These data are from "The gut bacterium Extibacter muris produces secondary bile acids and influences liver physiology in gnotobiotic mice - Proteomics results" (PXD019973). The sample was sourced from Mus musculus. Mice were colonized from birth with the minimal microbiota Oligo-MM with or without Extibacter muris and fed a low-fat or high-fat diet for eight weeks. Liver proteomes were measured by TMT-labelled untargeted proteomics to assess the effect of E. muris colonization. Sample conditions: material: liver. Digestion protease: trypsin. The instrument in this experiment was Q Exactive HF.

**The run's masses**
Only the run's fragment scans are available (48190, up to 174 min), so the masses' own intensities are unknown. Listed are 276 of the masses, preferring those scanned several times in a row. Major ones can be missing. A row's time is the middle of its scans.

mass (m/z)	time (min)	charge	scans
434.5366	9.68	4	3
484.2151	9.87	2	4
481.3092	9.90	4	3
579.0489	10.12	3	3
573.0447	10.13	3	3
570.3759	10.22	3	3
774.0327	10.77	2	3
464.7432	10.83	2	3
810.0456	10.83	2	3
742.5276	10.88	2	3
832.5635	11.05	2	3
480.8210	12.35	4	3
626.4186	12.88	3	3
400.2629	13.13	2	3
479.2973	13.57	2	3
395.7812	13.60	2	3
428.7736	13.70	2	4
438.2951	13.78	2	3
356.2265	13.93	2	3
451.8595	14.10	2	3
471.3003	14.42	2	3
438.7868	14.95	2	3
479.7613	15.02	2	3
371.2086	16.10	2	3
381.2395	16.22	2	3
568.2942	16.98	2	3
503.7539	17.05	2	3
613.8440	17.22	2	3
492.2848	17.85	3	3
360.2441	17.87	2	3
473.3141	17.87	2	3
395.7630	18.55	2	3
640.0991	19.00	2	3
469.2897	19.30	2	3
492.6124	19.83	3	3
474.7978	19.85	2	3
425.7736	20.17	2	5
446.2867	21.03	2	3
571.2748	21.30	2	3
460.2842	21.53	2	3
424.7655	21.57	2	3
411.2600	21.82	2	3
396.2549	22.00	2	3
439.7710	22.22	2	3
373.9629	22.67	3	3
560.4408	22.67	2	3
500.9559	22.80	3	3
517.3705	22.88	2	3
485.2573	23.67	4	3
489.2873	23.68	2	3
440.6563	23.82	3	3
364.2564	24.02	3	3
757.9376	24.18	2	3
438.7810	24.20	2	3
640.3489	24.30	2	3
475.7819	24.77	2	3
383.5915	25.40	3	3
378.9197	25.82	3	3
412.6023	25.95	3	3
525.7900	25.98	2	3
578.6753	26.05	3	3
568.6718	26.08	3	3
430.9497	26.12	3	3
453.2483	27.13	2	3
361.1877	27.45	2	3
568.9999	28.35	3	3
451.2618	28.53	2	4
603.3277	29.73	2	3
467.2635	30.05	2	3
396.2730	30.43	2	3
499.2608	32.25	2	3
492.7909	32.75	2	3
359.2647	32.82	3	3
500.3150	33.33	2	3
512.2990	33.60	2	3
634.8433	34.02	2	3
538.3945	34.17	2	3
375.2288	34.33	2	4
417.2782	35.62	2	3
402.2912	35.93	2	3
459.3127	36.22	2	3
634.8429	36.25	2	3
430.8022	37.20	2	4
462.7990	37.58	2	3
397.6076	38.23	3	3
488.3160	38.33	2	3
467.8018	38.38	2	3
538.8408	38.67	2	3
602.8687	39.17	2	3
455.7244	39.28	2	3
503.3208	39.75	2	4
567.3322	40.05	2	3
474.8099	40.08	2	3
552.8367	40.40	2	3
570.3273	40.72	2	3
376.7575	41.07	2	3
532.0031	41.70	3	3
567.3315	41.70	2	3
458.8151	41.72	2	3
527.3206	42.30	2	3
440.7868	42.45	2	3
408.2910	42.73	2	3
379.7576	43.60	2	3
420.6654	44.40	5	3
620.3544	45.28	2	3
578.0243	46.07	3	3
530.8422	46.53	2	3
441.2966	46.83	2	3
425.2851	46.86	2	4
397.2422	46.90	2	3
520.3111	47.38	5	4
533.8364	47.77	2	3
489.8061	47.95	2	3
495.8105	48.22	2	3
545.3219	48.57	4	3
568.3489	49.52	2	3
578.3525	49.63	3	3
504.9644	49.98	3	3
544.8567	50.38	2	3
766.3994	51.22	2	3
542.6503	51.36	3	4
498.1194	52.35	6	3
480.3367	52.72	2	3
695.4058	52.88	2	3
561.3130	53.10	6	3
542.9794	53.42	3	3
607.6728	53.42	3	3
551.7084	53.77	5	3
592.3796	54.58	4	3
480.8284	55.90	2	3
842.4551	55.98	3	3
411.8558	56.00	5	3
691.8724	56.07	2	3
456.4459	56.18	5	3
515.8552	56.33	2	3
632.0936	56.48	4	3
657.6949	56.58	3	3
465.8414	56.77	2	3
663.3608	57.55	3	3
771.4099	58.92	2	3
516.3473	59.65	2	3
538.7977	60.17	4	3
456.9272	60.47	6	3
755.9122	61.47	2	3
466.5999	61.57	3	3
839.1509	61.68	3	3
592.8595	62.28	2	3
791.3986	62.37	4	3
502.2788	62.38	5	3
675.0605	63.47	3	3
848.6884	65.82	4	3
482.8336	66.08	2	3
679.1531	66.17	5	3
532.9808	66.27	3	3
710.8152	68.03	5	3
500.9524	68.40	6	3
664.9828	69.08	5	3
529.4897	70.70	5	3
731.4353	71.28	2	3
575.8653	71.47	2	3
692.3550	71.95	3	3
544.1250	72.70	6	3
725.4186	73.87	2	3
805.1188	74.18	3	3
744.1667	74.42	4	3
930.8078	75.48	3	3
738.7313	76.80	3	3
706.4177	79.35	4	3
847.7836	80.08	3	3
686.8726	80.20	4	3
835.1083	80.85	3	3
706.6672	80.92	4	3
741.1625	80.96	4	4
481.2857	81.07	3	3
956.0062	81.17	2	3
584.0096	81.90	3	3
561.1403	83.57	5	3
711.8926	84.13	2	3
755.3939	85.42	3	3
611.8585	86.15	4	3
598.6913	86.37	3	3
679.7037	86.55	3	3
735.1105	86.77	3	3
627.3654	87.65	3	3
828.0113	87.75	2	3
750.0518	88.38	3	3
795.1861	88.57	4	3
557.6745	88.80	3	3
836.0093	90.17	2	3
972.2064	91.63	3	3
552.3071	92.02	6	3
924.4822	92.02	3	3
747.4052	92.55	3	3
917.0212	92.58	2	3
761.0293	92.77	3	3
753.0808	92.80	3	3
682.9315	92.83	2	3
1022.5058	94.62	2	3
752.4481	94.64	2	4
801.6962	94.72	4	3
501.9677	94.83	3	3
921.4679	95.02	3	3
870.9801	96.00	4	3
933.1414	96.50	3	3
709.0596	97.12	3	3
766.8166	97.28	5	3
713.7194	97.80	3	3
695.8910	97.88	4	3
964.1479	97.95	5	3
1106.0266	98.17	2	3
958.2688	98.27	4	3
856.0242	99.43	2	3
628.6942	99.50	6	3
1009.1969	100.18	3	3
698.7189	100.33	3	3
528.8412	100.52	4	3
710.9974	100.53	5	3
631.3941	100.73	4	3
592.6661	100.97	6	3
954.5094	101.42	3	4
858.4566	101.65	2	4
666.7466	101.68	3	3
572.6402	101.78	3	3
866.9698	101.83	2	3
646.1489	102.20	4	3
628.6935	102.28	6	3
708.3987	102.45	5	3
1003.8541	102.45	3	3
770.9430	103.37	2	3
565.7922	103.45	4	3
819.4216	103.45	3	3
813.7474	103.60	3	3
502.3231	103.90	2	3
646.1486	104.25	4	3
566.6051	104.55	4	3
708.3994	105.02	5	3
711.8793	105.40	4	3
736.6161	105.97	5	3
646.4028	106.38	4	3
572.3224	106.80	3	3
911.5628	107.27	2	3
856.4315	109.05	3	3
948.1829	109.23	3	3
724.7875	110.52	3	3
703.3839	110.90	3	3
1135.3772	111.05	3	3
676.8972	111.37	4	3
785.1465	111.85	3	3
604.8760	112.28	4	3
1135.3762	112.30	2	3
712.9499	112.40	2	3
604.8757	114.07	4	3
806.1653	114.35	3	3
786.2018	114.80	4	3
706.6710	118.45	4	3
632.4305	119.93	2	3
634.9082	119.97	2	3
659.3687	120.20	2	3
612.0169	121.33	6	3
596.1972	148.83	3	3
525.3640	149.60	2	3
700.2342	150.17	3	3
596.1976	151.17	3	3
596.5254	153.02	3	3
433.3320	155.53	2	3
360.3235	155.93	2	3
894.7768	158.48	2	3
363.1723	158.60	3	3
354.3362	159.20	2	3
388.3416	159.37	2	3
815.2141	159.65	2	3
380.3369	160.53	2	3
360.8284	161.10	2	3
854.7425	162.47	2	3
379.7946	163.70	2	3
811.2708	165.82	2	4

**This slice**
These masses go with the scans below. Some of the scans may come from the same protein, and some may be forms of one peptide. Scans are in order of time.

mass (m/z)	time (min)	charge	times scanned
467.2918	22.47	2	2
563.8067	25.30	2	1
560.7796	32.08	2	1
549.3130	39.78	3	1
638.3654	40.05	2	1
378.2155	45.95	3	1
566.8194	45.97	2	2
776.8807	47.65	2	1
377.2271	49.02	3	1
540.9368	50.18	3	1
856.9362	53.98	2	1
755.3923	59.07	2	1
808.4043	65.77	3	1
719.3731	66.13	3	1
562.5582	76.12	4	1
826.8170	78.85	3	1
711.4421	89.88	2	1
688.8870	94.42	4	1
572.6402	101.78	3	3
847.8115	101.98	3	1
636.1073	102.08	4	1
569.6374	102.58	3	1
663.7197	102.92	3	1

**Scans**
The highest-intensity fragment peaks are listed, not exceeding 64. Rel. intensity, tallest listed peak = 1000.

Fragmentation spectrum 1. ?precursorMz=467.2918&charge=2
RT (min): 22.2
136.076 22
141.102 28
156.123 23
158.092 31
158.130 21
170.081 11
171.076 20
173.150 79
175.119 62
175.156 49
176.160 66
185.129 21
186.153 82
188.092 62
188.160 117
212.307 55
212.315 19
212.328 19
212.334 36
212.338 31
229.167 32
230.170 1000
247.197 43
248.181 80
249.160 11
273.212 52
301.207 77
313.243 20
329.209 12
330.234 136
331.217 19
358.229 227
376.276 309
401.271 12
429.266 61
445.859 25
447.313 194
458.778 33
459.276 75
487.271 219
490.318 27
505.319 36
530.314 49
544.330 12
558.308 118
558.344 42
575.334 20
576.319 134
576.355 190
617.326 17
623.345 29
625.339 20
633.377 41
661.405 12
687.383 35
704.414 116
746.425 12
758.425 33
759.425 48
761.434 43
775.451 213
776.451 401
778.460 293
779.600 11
Hits:
1. (+229.16)-SAAARAR at M+2 0.55
From: Coiled-coil domain-containing protein 124 (Ccdc124, Q9D8X2) (or a close relative), if the peptide is right
What each peak is: intact tag (230.170), b3 (459.276), y1 (175.119), b4 (530.314), y1-NH3 (158.092), y5 (544.330)

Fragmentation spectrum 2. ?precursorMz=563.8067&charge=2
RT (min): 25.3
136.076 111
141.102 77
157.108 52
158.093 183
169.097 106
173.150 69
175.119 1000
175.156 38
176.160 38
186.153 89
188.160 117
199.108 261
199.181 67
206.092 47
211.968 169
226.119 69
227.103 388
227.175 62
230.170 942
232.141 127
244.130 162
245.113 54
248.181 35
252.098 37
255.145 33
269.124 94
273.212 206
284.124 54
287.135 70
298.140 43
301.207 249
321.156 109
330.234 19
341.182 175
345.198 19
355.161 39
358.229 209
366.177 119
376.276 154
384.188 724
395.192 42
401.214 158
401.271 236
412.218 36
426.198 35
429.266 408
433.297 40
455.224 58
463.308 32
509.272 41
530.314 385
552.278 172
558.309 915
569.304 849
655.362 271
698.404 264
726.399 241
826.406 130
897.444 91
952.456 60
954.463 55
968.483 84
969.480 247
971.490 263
Hits:
1. (+229.16)-AGAEPAPER 0.99
From: Kininogen, LMW (Q7M084)
What each peak is: y1 (175.119), intact tag (230.170), b4 (558.309), y5 (569.304), y3-NH3 (384.188), b3 (429.266), EP internal (227.103), a4 (530.314), b5 (655.362), a6 (698.404), EP-CO internal (199.108), b1 (301.207), b6 (726.399), a3 (401.271), b2 (358.229), a1 (273.212), y1-NH3 (158.093), y5-NH3 (552.278), y3 (401.214), y8 (826.406), PA internal (169.097), PA-CO internal (141.102), y2-NH3 (287.135), y4-NH3 (455.224), y1-H2O (157.108), AEP internal (298.140), EPAP internal (395.192), GAEP internal (355.161), a2 (330.234)

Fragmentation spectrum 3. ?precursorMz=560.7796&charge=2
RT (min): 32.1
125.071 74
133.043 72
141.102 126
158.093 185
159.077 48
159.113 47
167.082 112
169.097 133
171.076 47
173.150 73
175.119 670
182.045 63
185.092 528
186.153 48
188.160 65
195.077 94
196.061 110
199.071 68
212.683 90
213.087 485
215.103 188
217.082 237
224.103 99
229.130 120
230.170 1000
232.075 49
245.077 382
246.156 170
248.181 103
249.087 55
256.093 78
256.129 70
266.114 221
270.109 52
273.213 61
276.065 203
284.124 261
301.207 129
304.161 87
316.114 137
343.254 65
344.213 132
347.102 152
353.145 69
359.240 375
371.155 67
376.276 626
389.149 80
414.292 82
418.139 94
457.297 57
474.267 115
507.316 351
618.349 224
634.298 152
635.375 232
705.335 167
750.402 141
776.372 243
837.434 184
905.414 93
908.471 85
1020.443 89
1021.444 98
Hits:
1. DPASDQMK(+229.16) 0.99
From: Catalase (Cat, P24270)
What each peak is: intact tag (230.170), y1 (376.276), a2 (185.092), b2 (213.087), y2 (507.316), b3 (284.124), y3 (635.375), y3-NH3 (618.349), b3-H2O (266.114), y5 (837.434), y4 (750.402), b2-H2O (195.077), y6 (908.471), a3 (256.129), b4-H2O (353.145), b4 (371.155)

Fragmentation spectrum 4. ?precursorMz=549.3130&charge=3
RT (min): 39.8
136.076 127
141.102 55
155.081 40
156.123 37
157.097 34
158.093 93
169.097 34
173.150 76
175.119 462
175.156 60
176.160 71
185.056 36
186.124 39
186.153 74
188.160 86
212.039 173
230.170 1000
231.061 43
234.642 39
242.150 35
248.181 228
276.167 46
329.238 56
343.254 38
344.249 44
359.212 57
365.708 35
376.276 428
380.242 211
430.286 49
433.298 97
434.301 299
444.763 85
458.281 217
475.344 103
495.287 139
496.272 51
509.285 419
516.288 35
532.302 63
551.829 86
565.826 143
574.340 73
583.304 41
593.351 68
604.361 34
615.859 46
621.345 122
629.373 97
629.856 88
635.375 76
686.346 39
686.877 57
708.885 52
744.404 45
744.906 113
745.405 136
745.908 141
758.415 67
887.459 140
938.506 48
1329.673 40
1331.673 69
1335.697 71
Hits:
1. (+229.16)-GK(+229.16)DEELQNVR 0.99
From: GRIP1-associated protein 1 (Gripap1, Q8VD04)
What each peak is: intact tag (230.170), y1 (175.119), b5^2 (509.285), b3^2 (380.242), b6^2 (565.826), y7 (887.459), b7-NH3^2 (621.345), y5 (629.373), y1-NH3 (158.093), b7^2 (629.856), b4^2 (444.763), y6 (758.415), b8^2 (686.877), y4 (516.288)

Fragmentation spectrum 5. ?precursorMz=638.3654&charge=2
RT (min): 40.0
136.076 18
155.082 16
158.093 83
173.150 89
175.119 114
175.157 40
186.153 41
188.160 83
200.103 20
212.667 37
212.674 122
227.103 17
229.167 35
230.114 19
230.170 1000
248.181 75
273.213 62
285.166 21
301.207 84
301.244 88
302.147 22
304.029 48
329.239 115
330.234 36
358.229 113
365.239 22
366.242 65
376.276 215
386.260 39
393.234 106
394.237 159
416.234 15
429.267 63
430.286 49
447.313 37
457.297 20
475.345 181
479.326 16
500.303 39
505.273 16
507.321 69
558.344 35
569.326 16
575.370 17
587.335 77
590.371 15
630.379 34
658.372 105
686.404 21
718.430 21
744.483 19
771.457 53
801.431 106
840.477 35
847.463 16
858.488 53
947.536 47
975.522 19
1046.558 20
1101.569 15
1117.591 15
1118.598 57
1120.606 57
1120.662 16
Hits:
1. (+229.16)-AQASAISVGSR 0.99
From: Tubulin-folding cofactor B (Tbcb, Q9D1E6)
What each peak is: intact tag (230.170), y1 (175.119), b5 (658.372), b1 (301.207), y1-NH3 (158.093), b4 (587.335), b2 (429.267), a1 (273.213), b7 (858.488), b6 (771.457), b3 (500.303), b7-H2O (840.477), a5 (630.379), y3-NH3 (302.147), y10 (975.522), y5 (505.273), y9 (847.463), b4-H2O (569.326)

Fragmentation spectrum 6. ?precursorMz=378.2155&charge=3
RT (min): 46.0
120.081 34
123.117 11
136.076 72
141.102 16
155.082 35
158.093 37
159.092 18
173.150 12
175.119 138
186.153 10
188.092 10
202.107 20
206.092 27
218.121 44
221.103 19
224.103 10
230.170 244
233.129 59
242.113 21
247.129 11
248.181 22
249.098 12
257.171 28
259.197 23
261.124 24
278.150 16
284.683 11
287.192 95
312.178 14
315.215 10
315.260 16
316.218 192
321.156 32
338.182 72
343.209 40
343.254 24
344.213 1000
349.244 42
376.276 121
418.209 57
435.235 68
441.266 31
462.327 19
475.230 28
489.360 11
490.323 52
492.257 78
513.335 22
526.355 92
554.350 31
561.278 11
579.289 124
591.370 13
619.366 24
Hits:
1. (+229.16)-GGPLSGPYR 0.99
From: Carbonic anhydrase 3 (Ca3, P16015)
What each peak is: b2 (344.213), intact tag (230.170), a2 (316.218), y1 (175.119), y5 (579.289), b1 (287.192), a4 (526.355), y4 (492.257), y2 (338.182), Y immonium (136.076), y3 (435.235), PY-CO internal (233.129), y3-NH3 (418.209), y3^2 (218.121), y1-NH3 (158.093), GP internal (155.082), y2-NH3 (321.156), b4 (554.350), b3 (441.266), y4-NH3 (475.230), PY internal (261.124), a1 (259.197), SGP internal (242.113), y5-H2O (561.278), SGP-H2O internal (224.103)

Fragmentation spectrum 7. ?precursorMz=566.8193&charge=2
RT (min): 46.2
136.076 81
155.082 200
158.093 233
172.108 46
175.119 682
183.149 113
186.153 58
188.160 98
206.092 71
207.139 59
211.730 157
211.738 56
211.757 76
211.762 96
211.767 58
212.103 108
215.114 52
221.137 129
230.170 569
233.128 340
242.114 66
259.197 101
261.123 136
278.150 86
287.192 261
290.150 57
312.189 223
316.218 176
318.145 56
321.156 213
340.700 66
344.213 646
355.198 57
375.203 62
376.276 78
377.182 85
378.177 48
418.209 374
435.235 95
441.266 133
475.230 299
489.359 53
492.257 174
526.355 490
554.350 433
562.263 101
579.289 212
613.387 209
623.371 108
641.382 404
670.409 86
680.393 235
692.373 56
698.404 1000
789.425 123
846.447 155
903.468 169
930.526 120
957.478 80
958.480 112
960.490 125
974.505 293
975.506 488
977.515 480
Same neutral mass as scan 6, in a different charge state and at about the same time. Shared peaks include scan 6's b1, b2, b3, b4, y1, y3, y4 and y5.
Hits:
1. (+229.16)-GGPLSGPYR 0.99
From: Carbonic anhydrase 3 (Ca3, P16015)
What each peak is: b6 (698.404), y1 (175.119), b2 (344.213), intact tag (230.170), a4 (526.355), b4 (554.350), b5 (641.382), y3-NH3 (418.209), PY-CO internal (233.128), y4-NH3 (475.230), b1 (287.192), b6-H2O (680.393), y1-NH3 (158.093), y2-NH3 (321.156), y5 (579.289), a5 (613.387), GP internal (155.082), a2 (316.218), y4 (492.257), y8 (846.447), PY internal (261.123), b3 (441.266), y7 (789.425), b5-H2O (623.371), y5-NH3 (562.263), a1 (259.197), y3 (435.235), a6 (670.409), Y immonium (136.076), SGP internal (242.114), GPLS internal (355.198), y5^2 (290.150), y6 (692.373), GPY internal (318.145)

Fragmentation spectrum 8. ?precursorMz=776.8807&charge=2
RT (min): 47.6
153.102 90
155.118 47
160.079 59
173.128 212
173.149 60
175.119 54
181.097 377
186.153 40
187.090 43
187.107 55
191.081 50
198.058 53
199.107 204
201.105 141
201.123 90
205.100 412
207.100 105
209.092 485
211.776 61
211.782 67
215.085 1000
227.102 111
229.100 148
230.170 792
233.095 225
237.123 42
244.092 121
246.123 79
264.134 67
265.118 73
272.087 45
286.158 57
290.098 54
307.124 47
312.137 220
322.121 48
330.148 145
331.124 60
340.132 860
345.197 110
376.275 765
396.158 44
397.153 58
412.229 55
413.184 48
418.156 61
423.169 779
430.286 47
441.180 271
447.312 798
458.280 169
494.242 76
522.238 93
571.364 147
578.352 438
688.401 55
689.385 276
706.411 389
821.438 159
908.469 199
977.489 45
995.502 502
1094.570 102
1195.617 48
Hits:
1. EPMTVSSDQMAK(+229.16) 0.99
From: Carbonic anhydrase 3 (Ca3, P16015)
What each peak is: MT-H2O internal (215.085), b3-H2O (340.132), y2 (447.312), intact tag (230.170), y1 (376.275), y7 (995.502), b2-H2O (209.092), y3 (578.352), MT-CO internal (205.100), y4 (706.411), y4-NH3 (689.385), b4-H2O (441.180), MT internal (233.095), TV-CO internal (173.128), a2 (199.107), y6 (908.469), y5 (821.438), PM internal (229.100), a3 (330.148), PM-CO internal (201.105), DQ internal (244.092), b2 (227.102), y8 (1094.570), TV internal (201.123), SSDQ internal (418.156), SDQ internal (331.124), VS internal (187.107), y4-H2O (688.401), SSD internal (290.098), y9 (1195.617), y2-NH3 (430.286), y7-H2O (977.489), SSD-H2O internal (272.087)

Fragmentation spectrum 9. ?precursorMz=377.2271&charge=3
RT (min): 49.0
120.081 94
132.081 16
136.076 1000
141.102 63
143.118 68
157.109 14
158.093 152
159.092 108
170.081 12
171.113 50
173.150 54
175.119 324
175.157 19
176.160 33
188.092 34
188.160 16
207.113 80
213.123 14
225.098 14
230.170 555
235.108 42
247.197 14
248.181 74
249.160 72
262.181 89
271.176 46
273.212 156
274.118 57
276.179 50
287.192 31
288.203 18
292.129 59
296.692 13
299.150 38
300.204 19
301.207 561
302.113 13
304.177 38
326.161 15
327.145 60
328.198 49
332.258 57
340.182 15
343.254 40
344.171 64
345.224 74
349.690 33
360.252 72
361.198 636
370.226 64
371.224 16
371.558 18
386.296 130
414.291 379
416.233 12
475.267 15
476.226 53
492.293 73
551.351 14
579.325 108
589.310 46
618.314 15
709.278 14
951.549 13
Hits:
1. (+229.16)-ALHSFGIR 0.99
From: Tubulin-specific chaperone cofactor E-like protein (Tbcel, Q8C5W3)
What each peak is: b1 (301.207), intact tag (230.170), b2 (414.291), y1 (175.119), a1 (273.212), y1-NH3 (158.093), a2 (386.296), y5 (579.325), F immonium (120.081), y3 (345.224), y4 (492.293), SFG internal (292.129), SFG-H2O internal (274.118), b3^2 (276.179), y3-NH3 (328.198), y2-NH3 (271.176), y6-H2O^2 (349.690), p-H2O^3 13C (371.558), y2 (288.203), p-H2O^3 (371.224), y4-NH3 (475.267), b3 (551.351), y1-H2O (157.109)

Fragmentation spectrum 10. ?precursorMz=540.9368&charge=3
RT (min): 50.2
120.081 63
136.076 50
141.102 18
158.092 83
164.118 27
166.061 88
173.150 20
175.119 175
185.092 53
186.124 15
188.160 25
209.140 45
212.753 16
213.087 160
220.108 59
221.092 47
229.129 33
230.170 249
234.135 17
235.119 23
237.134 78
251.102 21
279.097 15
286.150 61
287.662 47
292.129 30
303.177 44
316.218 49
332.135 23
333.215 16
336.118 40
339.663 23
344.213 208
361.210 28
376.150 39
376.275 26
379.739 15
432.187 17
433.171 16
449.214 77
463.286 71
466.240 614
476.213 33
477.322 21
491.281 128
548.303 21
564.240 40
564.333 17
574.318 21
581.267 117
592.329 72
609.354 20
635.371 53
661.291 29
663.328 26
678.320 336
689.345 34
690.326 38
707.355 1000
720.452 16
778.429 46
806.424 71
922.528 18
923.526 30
Hits:
1. (+229.16)-NFTDVHPDYGAR 0.99
From: Catalase (Cat, P24270)
What each peak is: b4 (707.355), y4 (466.240), y6 (678.320), intact tag (230.170), b1 (344.213), y1 (175.119), PD internal (213.087), b2 (491.281), y5 (581.267), y1-NH3 (158.092), VH internal (237.134), y4-NH3 (449.214), b3 (592.329), b5 (806.424), a2 (463.286), F immonium (120.081), y3-NH3 (286.150), PD-CO internal (185.092), Y immonium (136.076), a1 (316.218), YG internal (221.092), a5 (778.429), VH-CO internal (209.140), y3 (303.177), y5-NH3 (564.240), DYG internal (336.118), PDY internal (376.150), b4-NH3 (690.326), b4-H2O (689.345), y2-NH3 (229.129), YGA internal (292.129), y6-NH3 (661.291), HP internal (235.119), y6^2 (339.663), DY-CO internal (251.102), b3-H2O (574.318), a3 (564.333), PDYG internal (433.171), DY internal (279.097)

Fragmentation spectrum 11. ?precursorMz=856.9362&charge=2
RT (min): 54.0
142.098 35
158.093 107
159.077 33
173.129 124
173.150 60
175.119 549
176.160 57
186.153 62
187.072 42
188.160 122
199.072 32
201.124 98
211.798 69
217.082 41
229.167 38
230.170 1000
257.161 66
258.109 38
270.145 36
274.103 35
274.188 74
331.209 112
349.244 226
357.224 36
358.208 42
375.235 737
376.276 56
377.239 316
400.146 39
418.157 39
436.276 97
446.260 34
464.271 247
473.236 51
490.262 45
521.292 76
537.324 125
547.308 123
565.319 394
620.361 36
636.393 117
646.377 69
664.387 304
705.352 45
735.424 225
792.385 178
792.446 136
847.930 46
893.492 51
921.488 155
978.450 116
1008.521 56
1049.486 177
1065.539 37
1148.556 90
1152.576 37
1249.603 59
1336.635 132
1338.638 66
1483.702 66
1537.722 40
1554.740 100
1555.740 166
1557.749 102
Hits:
1. (+229.16)-FSTVAGESGSADTVR 0.99
From: a variant or close relative of Catalase (Cat, P24270)
What each peak is: intact tag (230.170), y3 (375.235), y1 (175.119), b3 (565.319), b1 (377.239), b4 (664.387), b2 (464.271), a1 (349.244), b5 (735.424), y8 (792.385), y11 (1049.486), b7 (921.488), b6 (792.446), y14 (1336.635), a3 (537.324), TV-CO internal (173.129), b3-H2O (547.308), a4 (636.393), y10 (978.450), y1-NH3 (158.093), TV internal (201.124), a2 (436.276), y12 (1148.556), y2 (274.188), b4-H2O (646.377), y2-NH3 (257.161), b12 (1338.638), y13 (1249.603), b8 (1008.521), y4-NH3 (473.236), a7 (893.492), p-H2O^2 (847.930), y4 (490.262), y7 (705.352), y3-NH3 (358.208), GE internal (187.072), ES internal (217.082), AGE internal (258.109), b10 (1152.576), b9 (1065.539), y3-H2O (357.224), GES internal (274.103), b2-H2O (446.260), SA internal (159.077), ES-H2O internal (199.072)

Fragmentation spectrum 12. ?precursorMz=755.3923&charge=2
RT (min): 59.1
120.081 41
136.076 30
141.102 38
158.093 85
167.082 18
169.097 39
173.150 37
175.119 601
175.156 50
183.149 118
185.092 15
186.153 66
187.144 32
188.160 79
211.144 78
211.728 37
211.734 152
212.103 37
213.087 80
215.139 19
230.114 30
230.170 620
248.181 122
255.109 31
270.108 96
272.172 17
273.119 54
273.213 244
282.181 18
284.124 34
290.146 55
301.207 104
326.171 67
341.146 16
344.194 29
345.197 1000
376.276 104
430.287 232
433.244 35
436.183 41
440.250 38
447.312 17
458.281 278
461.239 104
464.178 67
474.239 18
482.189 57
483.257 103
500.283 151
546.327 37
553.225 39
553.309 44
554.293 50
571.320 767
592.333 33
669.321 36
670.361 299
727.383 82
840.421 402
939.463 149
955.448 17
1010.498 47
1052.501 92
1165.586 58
Hits:
1. (+229.16)-DLPDGPDAPIDR 0.99
From: Synaptosomal-associated protein 29 (Snap29, Q9ERB0)
What each peak is: b1 (345.197), y5 (571.320), intact tag (230.170), y1 (175.119), y8 (840.421), b4 (670.361), b2 (458.281), a2 (430.287), y4 (500.283), b7 (939.463), LP-CO internal (183.149), y4-NH3 (483.257), PDG internal (270.108), y10 (1052.501), y1-NH3 (158.093), b5 (727.383), PD internal (213.087), LP internal (211.144), LPD internal (326.171), y11 (1165.586), PDGPD internal (482.189), y2 (290.146), y2-NH3 (273.119), y5-NH3 (554.293), b8 (1010.498), y5-H2O (553.309), PDGPDA internal (553.225), AP internal (169.097), AP-CO internal (141.102), y6-NH3 (669.321), PDA internal (284.124), API internal (282.181), y9 (955.448), GPDA internal (341.146), PD-CO internal (185.092)

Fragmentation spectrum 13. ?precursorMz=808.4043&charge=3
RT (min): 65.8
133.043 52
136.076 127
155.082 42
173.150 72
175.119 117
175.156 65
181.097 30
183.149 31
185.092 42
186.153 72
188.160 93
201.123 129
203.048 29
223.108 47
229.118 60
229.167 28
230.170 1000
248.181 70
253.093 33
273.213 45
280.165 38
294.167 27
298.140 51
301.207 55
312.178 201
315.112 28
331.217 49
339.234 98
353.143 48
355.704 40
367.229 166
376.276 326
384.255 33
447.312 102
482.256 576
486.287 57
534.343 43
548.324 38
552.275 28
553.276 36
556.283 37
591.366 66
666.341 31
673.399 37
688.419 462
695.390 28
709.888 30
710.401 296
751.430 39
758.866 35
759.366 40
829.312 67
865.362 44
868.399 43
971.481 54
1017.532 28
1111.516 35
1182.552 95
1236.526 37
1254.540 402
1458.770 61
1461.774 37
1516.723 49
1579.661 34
Hits:
1. (+229.16)-HDPSLQPWSASYDPGSAK(+229.16) + a sodium ion in place of a proton (+21.982 Da) (site open) 0.90
From: Carbonic anhydrase 3 (Ca3, P16015)
What each peak is: intact tag (230.170), b2 (482.256), y5 (688.419), y1 (376.276), b1 (367.229), Y immonium (136.076), y2 (447.312), a1 (339.234), y4 (591.366), y16^2 (971.481), y12 (1516.723), b13^2 (868.399), y3 (534.343), y12^2 13C (759.366), y12^2 (758.866), b4 (666.341)

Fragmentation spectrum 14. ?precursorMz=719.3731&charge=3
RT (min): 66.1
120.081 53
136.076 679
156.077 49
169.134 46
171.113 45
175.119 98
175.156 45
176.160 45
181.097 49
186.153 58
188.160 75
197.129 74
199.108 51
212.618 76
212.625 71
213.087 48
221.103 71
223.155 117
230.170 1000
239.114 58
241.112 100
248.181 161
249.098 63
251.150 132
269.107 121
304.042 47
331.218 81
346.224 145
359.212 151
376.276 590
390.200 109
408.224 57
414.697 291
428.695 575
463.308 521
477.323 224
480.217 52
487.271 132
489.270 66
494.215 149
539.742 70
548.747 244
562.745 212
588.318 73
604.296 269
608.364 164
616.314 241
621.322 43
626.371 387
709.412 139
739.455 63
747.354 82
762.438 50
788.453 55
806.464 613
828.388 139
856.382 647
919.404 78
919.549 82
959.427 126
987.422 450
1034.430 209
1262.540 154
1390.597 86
Hits:
1. (+229.16)-C(+57.02)VDDHMHLIPTMTK(+229.16) 0.99
From: Protein FAM136A (Fam136a, Q9CR98)
What each peak is: intact tag (230.170), b5 (856.382), y5 (806.464), y1 (376.276), b5^2 (428.695), b6 (987.422), b3 (604.296), y2 (477.323), b7^2 (562.745), y3 (608.364), b6^2 (494.215), a5 (828.388), y4 (709.412), a6 (959.427), b1 (390.200), y6 (919.549), b2 (489.270), y5-H2O (788.453)

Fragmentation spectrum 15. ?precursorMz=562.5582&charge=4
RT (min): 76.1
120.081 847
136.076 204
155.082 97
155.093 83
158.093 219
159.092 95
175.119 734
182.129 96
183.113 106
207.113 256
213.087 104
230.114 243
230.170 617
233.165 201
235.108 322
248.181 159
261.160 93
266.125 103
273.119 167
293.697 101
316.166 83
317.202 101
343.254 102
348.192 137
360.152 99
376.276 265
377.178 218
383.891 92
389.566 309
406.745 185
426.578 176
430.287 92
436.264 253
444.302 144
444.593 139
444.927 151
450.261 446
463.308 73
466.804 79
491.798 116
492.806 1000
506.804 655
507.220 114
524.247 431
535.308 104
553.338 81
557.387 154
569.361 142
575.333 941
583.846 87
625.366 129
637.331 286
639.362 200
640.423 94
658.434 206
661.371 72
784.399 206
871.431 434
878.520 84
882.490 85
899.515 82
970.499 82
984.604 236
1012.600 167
Hits:
1. (+229.16)-SLRPESLHQVSFLFSDR 0.99
From: Catalase (Cat, P24270)
What each peak is: b8^2 (575.333), F immonium (120.081), y1 (175.119), b7^2 (506.804), intact tag (230.170), b6^2 (450.261), y7 (871.431), y4 (524.247), SF internal (235.108), y5 (637.331), SF-CO internal (207.113), a7 (984.604), y1-NH3 (158.093), y3 (377.178), y6 (784.399), FL-CO internal (233.165), b9^2 (639.362), b5^2 (406.745), b9^3 (426.578), b7 (1012.600), y2-NH3 (273.119), b3-NH3 (569.361), SFL internal (348.192), y4-NH3 (507.220), HQ internal (266.125), b3^2 (293.697), b1 (317.202), y3-NH3 (360.152), FL internal (261.160), b8^3 (383.891), b2 (430.287), b6-NH3 (882.490), y8 (970.499), b6 (899.515)

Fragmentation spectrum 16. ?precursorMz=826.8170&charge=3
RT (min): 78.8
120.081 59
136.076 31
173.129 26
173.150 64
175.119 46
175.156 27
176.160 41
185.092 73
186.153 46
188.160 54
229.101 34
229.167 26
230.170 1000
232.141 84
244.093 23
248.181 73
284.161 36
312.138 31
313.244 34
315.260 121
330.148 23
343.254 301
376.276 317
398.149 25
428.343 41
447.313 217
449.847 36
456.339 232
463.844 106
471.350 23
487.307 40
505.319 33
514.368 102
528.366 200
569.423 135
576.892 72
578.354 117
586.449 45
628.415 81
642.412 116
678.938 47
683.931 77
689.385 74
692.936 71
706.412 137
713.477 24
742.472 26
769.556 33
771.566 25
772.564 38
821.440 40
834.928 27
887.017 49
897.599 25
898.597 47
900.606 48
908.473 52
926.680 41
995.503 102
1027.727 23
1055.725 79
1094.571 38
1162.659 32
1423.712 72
Relative to scan 8, the neutral mass is about 925.68 Da heavier. Recurring here: that scan's y1, y2, y3, y4, y5, y6, y7 and y8.
Hits:
1. (+229.16)-LLLK(+229.16)EPMTVSSDQMAK(+229.16) 0.99
From: Carbonic anhydrase 3 (Ca3, P16015)
What each peak is: intact tag (230.170), y1 (376.276), b1 (343.254), b2 (456.339), y2 (447.313), b5^2 (528.366), y4 (706.412), b3 (569.423), a1 (315.260), y3 (578.354), b7^2 (642.412), b4^2 (463.844), y7 (995.503), b5 (1055.725), b8-H2O^2 (683.931), y4-NH3 (689.385), b6^2 (576.892), y11 (1423.712), b8^2 (692.936), y6 (908.473), b12^2 (887.017), a2 (428.343), b4 (926.680), y5 (821.440), K(+229.16)E internal (487.307), y8 (1094.571), PM internal (229.101), PMT-H2O internal (312.138), b9^2 (742.472), LLK(+229.16)E internal (713.477), LK(+229.16) internal (471.350), PMT internal (330.148), a5 (1027.727), DQ internal (244.093)

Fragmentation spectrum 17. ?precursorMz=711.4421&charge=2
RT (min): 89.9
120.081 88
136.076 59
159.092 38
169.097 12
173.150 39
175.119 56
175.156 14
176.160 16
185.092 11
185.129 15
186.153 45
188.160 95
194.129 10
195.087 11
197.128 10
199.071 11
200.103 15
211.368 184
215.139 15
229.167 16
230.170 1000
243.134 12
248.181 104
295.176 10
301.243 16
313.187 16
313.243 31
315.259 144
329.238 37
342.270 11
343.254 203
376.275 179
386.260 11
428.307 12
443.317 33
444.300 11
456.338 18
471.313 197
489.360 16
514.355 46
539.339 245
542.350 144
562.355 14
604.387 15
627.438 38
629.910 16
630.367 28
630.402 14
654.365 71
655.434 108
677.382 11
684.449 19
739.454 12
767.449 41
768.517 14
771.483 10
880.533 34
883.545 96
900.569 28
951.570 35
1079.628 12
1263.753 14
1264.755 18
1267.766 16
Hits:
1. (+229.16)-IQALLDK(+229.16)Y 0.99
From: Catalase (Cat, P24270)
What each peak is: intact tag (230.170), y2 (539.339), b1 (343.254), b2 (471.313), a1 (315.259), b3 (542.350), b4 (655.434), b6 (883.545), y3 (654.365), Y immonium (136.076), a3 (514.355), y4 (767.449), a4 (627.438), y6 (951.570), y5 (880.533), a2 (443.317), QAL internal (313.187), b5 (768.517), y7 (1079.628)

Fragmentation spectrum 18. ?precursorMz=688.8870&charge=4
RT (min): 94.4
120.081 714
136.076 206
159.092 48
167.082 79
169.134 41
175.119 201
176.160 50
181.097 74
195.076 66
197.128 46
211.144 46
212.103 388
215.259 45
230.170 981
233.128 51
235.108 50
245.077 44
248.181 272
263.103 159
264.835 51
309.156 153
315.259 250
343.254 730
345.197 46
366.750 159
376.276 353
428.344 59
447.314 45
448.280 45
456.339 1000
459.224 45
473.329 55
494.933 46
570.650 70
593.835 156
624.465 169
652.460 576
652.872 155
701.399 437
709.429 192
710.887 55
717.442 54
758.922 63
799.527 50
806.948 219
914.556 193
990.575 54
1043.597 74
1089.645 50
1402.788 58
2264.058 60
Hits:
1. (+229.16)-ILPVFDEPPNPTNVEESLK(+229.16)R 0.99
From: Tropomodulin-3 (Tmod3, Q9JHJ0)
What each peak is: b2 (456.339), intact tag (230.170), b1 (343.254), F immonium (120.081), b4 (652.460), y10^2 (701.399), PN internal (212.103), a1 (315.259), y12^2 (806.948), y1 (175.119), b6 (914.556), a4 (624.465), y4^2 (366.750), FD internal (263.103), y8-NH3^2 (593.835), y9^2 (652.872), PPN internal (309.156), b7 (1043.597), y13^3 (570.650), a2 (428.344), y6 (990.575), y7 (1089.645), b5 (799.527), FD-CO internal (235.108), LP internal (211.144), PV internal (197.128), PVFD internal (459.224), DE internal (245.077), PV-CO internal (169.134)

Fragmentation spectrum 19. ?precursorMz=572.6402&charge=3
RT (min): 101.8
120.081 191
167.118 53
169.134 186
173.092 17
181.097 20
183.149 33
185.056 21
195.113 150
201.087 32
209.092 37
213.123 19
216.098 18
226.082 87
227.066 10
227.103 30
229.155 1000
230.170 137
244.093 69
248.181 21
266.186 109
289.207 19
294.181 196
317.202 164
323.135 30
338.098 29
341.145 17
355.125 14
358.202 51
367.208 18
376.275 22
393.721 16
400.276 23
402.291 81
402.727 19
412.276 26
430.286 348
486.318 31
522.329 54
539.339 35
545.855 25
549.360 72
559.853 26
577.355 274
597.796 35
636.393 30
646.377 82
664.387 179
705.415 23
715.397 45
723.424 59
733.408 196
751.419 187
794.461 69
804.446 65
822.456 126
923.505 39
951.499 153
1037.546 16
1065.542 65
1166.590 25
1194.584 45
Hits:
1. (+229.16)-SLFSSAENEPPVPL 0.99
From: Carbonic anhydrase 3 (Ca3, P16015)
What each peak is: y2 (229.155), b2 (430.286), b3 (577.355), PPV internal (294.181), b5-H2O (733.408), F immonium (120.081), b5 (751.419), b4 (664.387), b1 (317.202), b7 (951.499), PP internal (195.113), intact tag (230.170), b6 (822.456), EN-H2O internal (226.082), b4-H2O (646.377), a2 (402.291), a3 (549.360), EN internal (244.093), a6 (794.461), b6-H2O (804.446), b8 (1065.542), a5 (723.424), y5 (522.329), PP-CO internal (167.118), b9 (1194.584), a7 (923.505), EP-H2O internal (209.092), AE internal (201.087), NEP-H2O internal (323.135), a4 (636.393), EP internal (227.103), b2-H2O (412.276), a9 (1166.590), a1 (289.207), EN-CO internal (216.098), AE-CO internal (173.092), NEP internal (341.145), a8 (1037.546)

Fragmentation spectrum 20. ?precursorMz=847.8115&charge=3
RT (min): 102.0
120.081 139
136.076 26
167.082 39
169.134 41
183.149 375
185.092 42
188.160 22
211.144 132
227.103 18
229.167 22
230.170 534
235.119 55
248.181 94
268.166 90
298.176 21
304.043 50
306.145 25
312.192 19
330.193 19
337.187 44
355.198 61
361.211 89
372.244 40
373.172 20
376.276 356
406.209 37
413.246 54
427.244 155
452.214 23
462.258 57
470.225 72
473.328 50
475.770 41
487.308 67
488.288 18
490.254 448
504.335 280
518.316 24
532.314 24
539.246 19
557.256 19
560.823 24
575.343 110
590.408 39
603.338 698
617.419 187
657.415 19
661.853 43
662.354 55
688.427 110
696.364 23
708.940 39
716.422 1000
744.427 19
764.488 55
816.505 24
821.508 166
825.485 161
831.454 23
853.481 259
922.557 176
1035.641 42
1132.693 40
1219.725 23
Hits:
1. (+229.16)-MELLHPLGSDSPITGFLQK(+229.16) 0.99
From: Methylmalonyl-CoA epimerase, mitochondrial (Mcee, Q9D1I5)
What each peak is: b4 (716.422), b3 (603.338), intact tag (230.170), b2 (490.254), PL-CO internal (183.149), y1 (376.276), y2 (504.335), b5 (853.481), y3 (617.419), y6 (922.557), y5 (821.508), a5 (825.485), b5^2 (427.244), F immonium (120.081), PL internal (211.144), a3 (575.343), a4 (688.427), PLG internal (268.166), b1 (361.211), PLGSD internal (470.225), y2-NH3 (487.308), PLGS internal (355.198), a2 (462.258), y4 (764.488), HP internal (235.119), b10^2 13C (662.354), b10^2 (661.853), SP internal (185.092), y7 (1035.641), b6^2 (475.770), y8 (1132.693), SP-H2O internal (167.082), TGF internal (306.145), b7^2 (532.314), b8^2 (560.823), b11-H2O^2 (696.364), y9 (1219.725), SPI internal (298.176), LGSD internal (373.172), PIT internal (312.192), PLGSDS internal (557.256)

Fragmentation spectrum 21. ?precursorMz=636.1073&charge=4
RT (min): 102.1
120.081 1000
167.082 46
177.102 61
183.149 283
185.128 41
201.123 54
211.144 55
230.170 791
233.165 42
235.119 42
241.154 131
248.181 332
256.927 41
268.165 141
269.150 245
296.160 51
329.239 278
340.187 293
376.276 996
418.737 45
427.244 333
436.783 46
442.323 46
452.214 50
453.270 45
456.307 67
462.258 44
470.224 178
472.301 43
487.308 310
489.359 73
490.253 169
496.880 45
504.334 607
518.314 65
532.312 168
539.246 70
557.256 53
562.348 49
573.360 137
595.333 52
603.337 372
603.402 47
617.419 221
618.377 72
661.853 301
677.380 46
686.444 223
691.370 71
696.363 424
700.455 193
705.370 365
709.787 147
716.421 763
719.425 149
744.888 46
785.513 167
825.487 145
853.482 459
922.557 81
The same neutral mass as scan 20, in a different charge state and at about the same time. The peaks in common include that scan's b5, b5^2, b7^2, b10^2, y1, y2, y3 and y6.
Hits:
1. (+229.16)-MELLHPLGSDSPITGFLQK(+229.16) 0.99
From: Methylmalonyl-CoA epimerase, mitochondrial (Mcee, Q9D1I5)
What each peak is: F immonium (120.081), y1 (376.276), intact tag (230.170), b4 (716.421), y2 (504.334), b5 (853.482), b11-H2O^2 (696.363), b3 (603.337), b11^2 (705.370), b5^2 (427.244), y2-NH3 (487.308), b10^2 (661.853), PL-CO internal (183.149), y3 (617.419), PLGSD internal (470.224), b2 (490.253), b7^2 (532.312), a5 (825.487), PLG internal (268.165), y6 (922.557), PL internal (211.144), PLGSDS internal (557.256), b9-H2O^2 (595.333), b12-H2O^2 (744.888), y6-NH3^2 (453.270), a2 (462.258), HP internal (235.119)

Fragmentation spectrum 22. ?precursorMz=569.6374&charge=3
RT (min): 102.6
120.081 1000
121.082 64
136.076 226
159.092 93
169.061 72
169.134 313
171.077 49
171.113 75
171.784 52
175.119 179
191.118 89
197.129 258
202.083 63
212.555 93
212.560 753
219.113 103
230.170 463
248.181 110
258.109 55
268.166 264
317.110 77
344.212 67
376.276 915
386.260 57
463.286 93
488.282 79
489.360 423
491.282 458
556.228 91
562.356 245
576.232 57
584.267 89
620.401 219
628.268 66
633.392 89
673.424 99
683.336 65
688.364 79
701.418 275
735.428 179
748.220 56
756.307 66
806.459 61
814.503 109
Hits:
1. SNDPVAVAFADMLK(+229.16) 0.99
From: Tropomodulin-3 (Tmod3, Q9JHJ0)
What each peak is: F immonium (120.081), y1 (376.276), intact tag (230.170), y2 (489.360), PVA internal (268.166), y3 (620.401), y4 (735.428), b6 (584.267), b3 (317.110), b7 (683.336), b2 (202.083), y5 (806.459)

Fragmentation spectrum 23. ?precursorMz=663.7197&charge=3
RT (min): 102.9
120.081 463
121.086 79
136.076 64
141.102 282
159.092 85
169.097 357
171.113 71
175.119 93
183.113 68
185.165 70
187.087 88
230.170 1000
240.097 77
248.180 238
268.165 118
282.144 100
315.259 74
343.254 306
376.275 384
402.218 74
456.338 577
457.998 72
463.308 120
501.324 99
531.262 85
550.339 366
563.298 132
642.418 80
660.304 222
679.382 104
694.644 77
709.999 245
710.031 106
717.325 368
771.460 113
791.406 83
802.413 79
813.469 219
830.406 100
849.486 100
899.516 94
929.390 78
Hits:
1. (+229.16)-LLWEQLQGLESSK(+229.16) 0.99
From: GRIP1-associated protein 1 (Gripap1, Q8VD04)
What each peak is: intact tag (230.170), b2 (456.338), y1 (376.275), y3 (550.339), b1 (343.254), y2 (463.308), b4 (771.460), y4 (679.382), y6 (849.486), b5 (899.516), W immonium (159.092), b3 (642.418), a1 (315.259)
Another precursor seems to contribute: (+229.16)-GDEEGIPAVVIDMSGLR/3 at m/z 663.02, with y1 (175.119), b2 (402.218), b3 (531.262), y5 (563.298), b4 (660.304), b5 (717.325), y7 (791.406), b6 (830.406)

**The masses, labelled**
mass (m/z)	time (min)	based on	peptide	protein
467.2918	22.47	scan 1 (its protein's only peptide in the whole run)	(+229.16)-SAAARAR at M+2 (uncertain)	Ccdc124 (or a close relative), if the peptide is right (rests on one peptide)
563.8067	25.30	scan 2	(+229.16)-AGAEPAPER	Kininogen, LMW (Q7M084)
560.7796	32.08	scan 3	DPASDQMK(+229.16)	Cat
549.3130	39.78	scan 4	(+229.16)-GK(+229.16)DEELQNVR	Gripap1
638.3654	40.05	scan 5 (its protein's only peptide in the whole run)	(+229.16)-AQASAISVGSR	Tbcb (rests on one peptide)
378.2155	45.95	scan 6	(+229.16)-GGPLSGPYR	Ca3
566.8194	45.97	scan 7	(+229.16)-GGPLSGPYR	Ca3
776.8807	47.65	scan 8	EPMTVSSDQMAK(+229.16)	Ca3
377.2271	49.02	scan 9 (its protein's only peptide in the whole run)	(+229.16)-ALHSFGIR	Tbcel (rests on one peptide)
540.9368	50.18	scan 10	(+229.16)-NFTDVHPDYGAR	Cat
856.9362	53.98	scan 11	(+229.16)-FSTVAGESGSADTVR	a variant or close relative of Cat
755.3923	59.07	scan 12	(+229.16)-DLPDGPDAPIDR	Snap29
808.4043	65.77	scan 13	(+229.16)-HDPSLQPWSASYDPGSAK(+229.16), carrying a sodium ion in place of a proton (+21.982 Da) at an undetermined site	Ca3
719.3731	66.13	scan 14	(+229.16)-C(+57.02)VDDHMHLIPTMTK(+229.16)	Fam136a
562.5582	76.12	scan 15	(+229.16)-SLRPESLHQVSFLFSDR	Cat
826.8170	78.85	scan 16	(+229.16)-LLLK(+229.16)EPMTVSSDQMAK(+229.16)	Ca3
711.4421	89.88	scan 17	(+229.16)-IQALLDK(+229.16)Y	Cat
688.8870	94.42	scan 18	(+229.16)-ILPVFDEPPNPTNVEESLK(+229.16)R	Tmod3
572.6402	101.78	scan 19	(+229.16)-SLFSSAENEPPVPL	Ca3
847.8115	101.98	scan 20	(+229.16)-MELLHPLGSDSPITGFLQK(+229.16)	Mcee
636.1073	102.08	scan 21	(+229.16)-MELLHPLGSDSPITGFLQK(+229.16)	Mcee
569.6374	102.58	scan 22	SNDPVAVAFADMLK(+229.16)	Tmod3
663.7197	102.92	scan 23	(+229.16)-LLWEQLQGLESSK(+229.16)	Gripap1

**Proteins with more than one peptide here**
- Scans 3, 10, 11, 15 and 17: 5 peptides of Catalase (Cat, P24270) or of its close relatives.
- Scans 4 and 23: 2 peptides of GRIP1-associated protein 1 (Gripap1, Q8VD04). These scans cover residues 201-213 and 525-534 of its 806 residues.
- Scans 6, 7, 8, 13, 16 and 19: 5 peptides of Carbonic anhydrase 3 (Ca3, P16015). These scans cover residues 40-57, 81-89, 209-224 and 227-240 of its 260 residues.
- Scans 18 and 22: 2 peptides of Tropomodulin-3 (Tmod3, Q9JHJ0). These scans cover residues 173-192 and 239-252 of its 352 residues.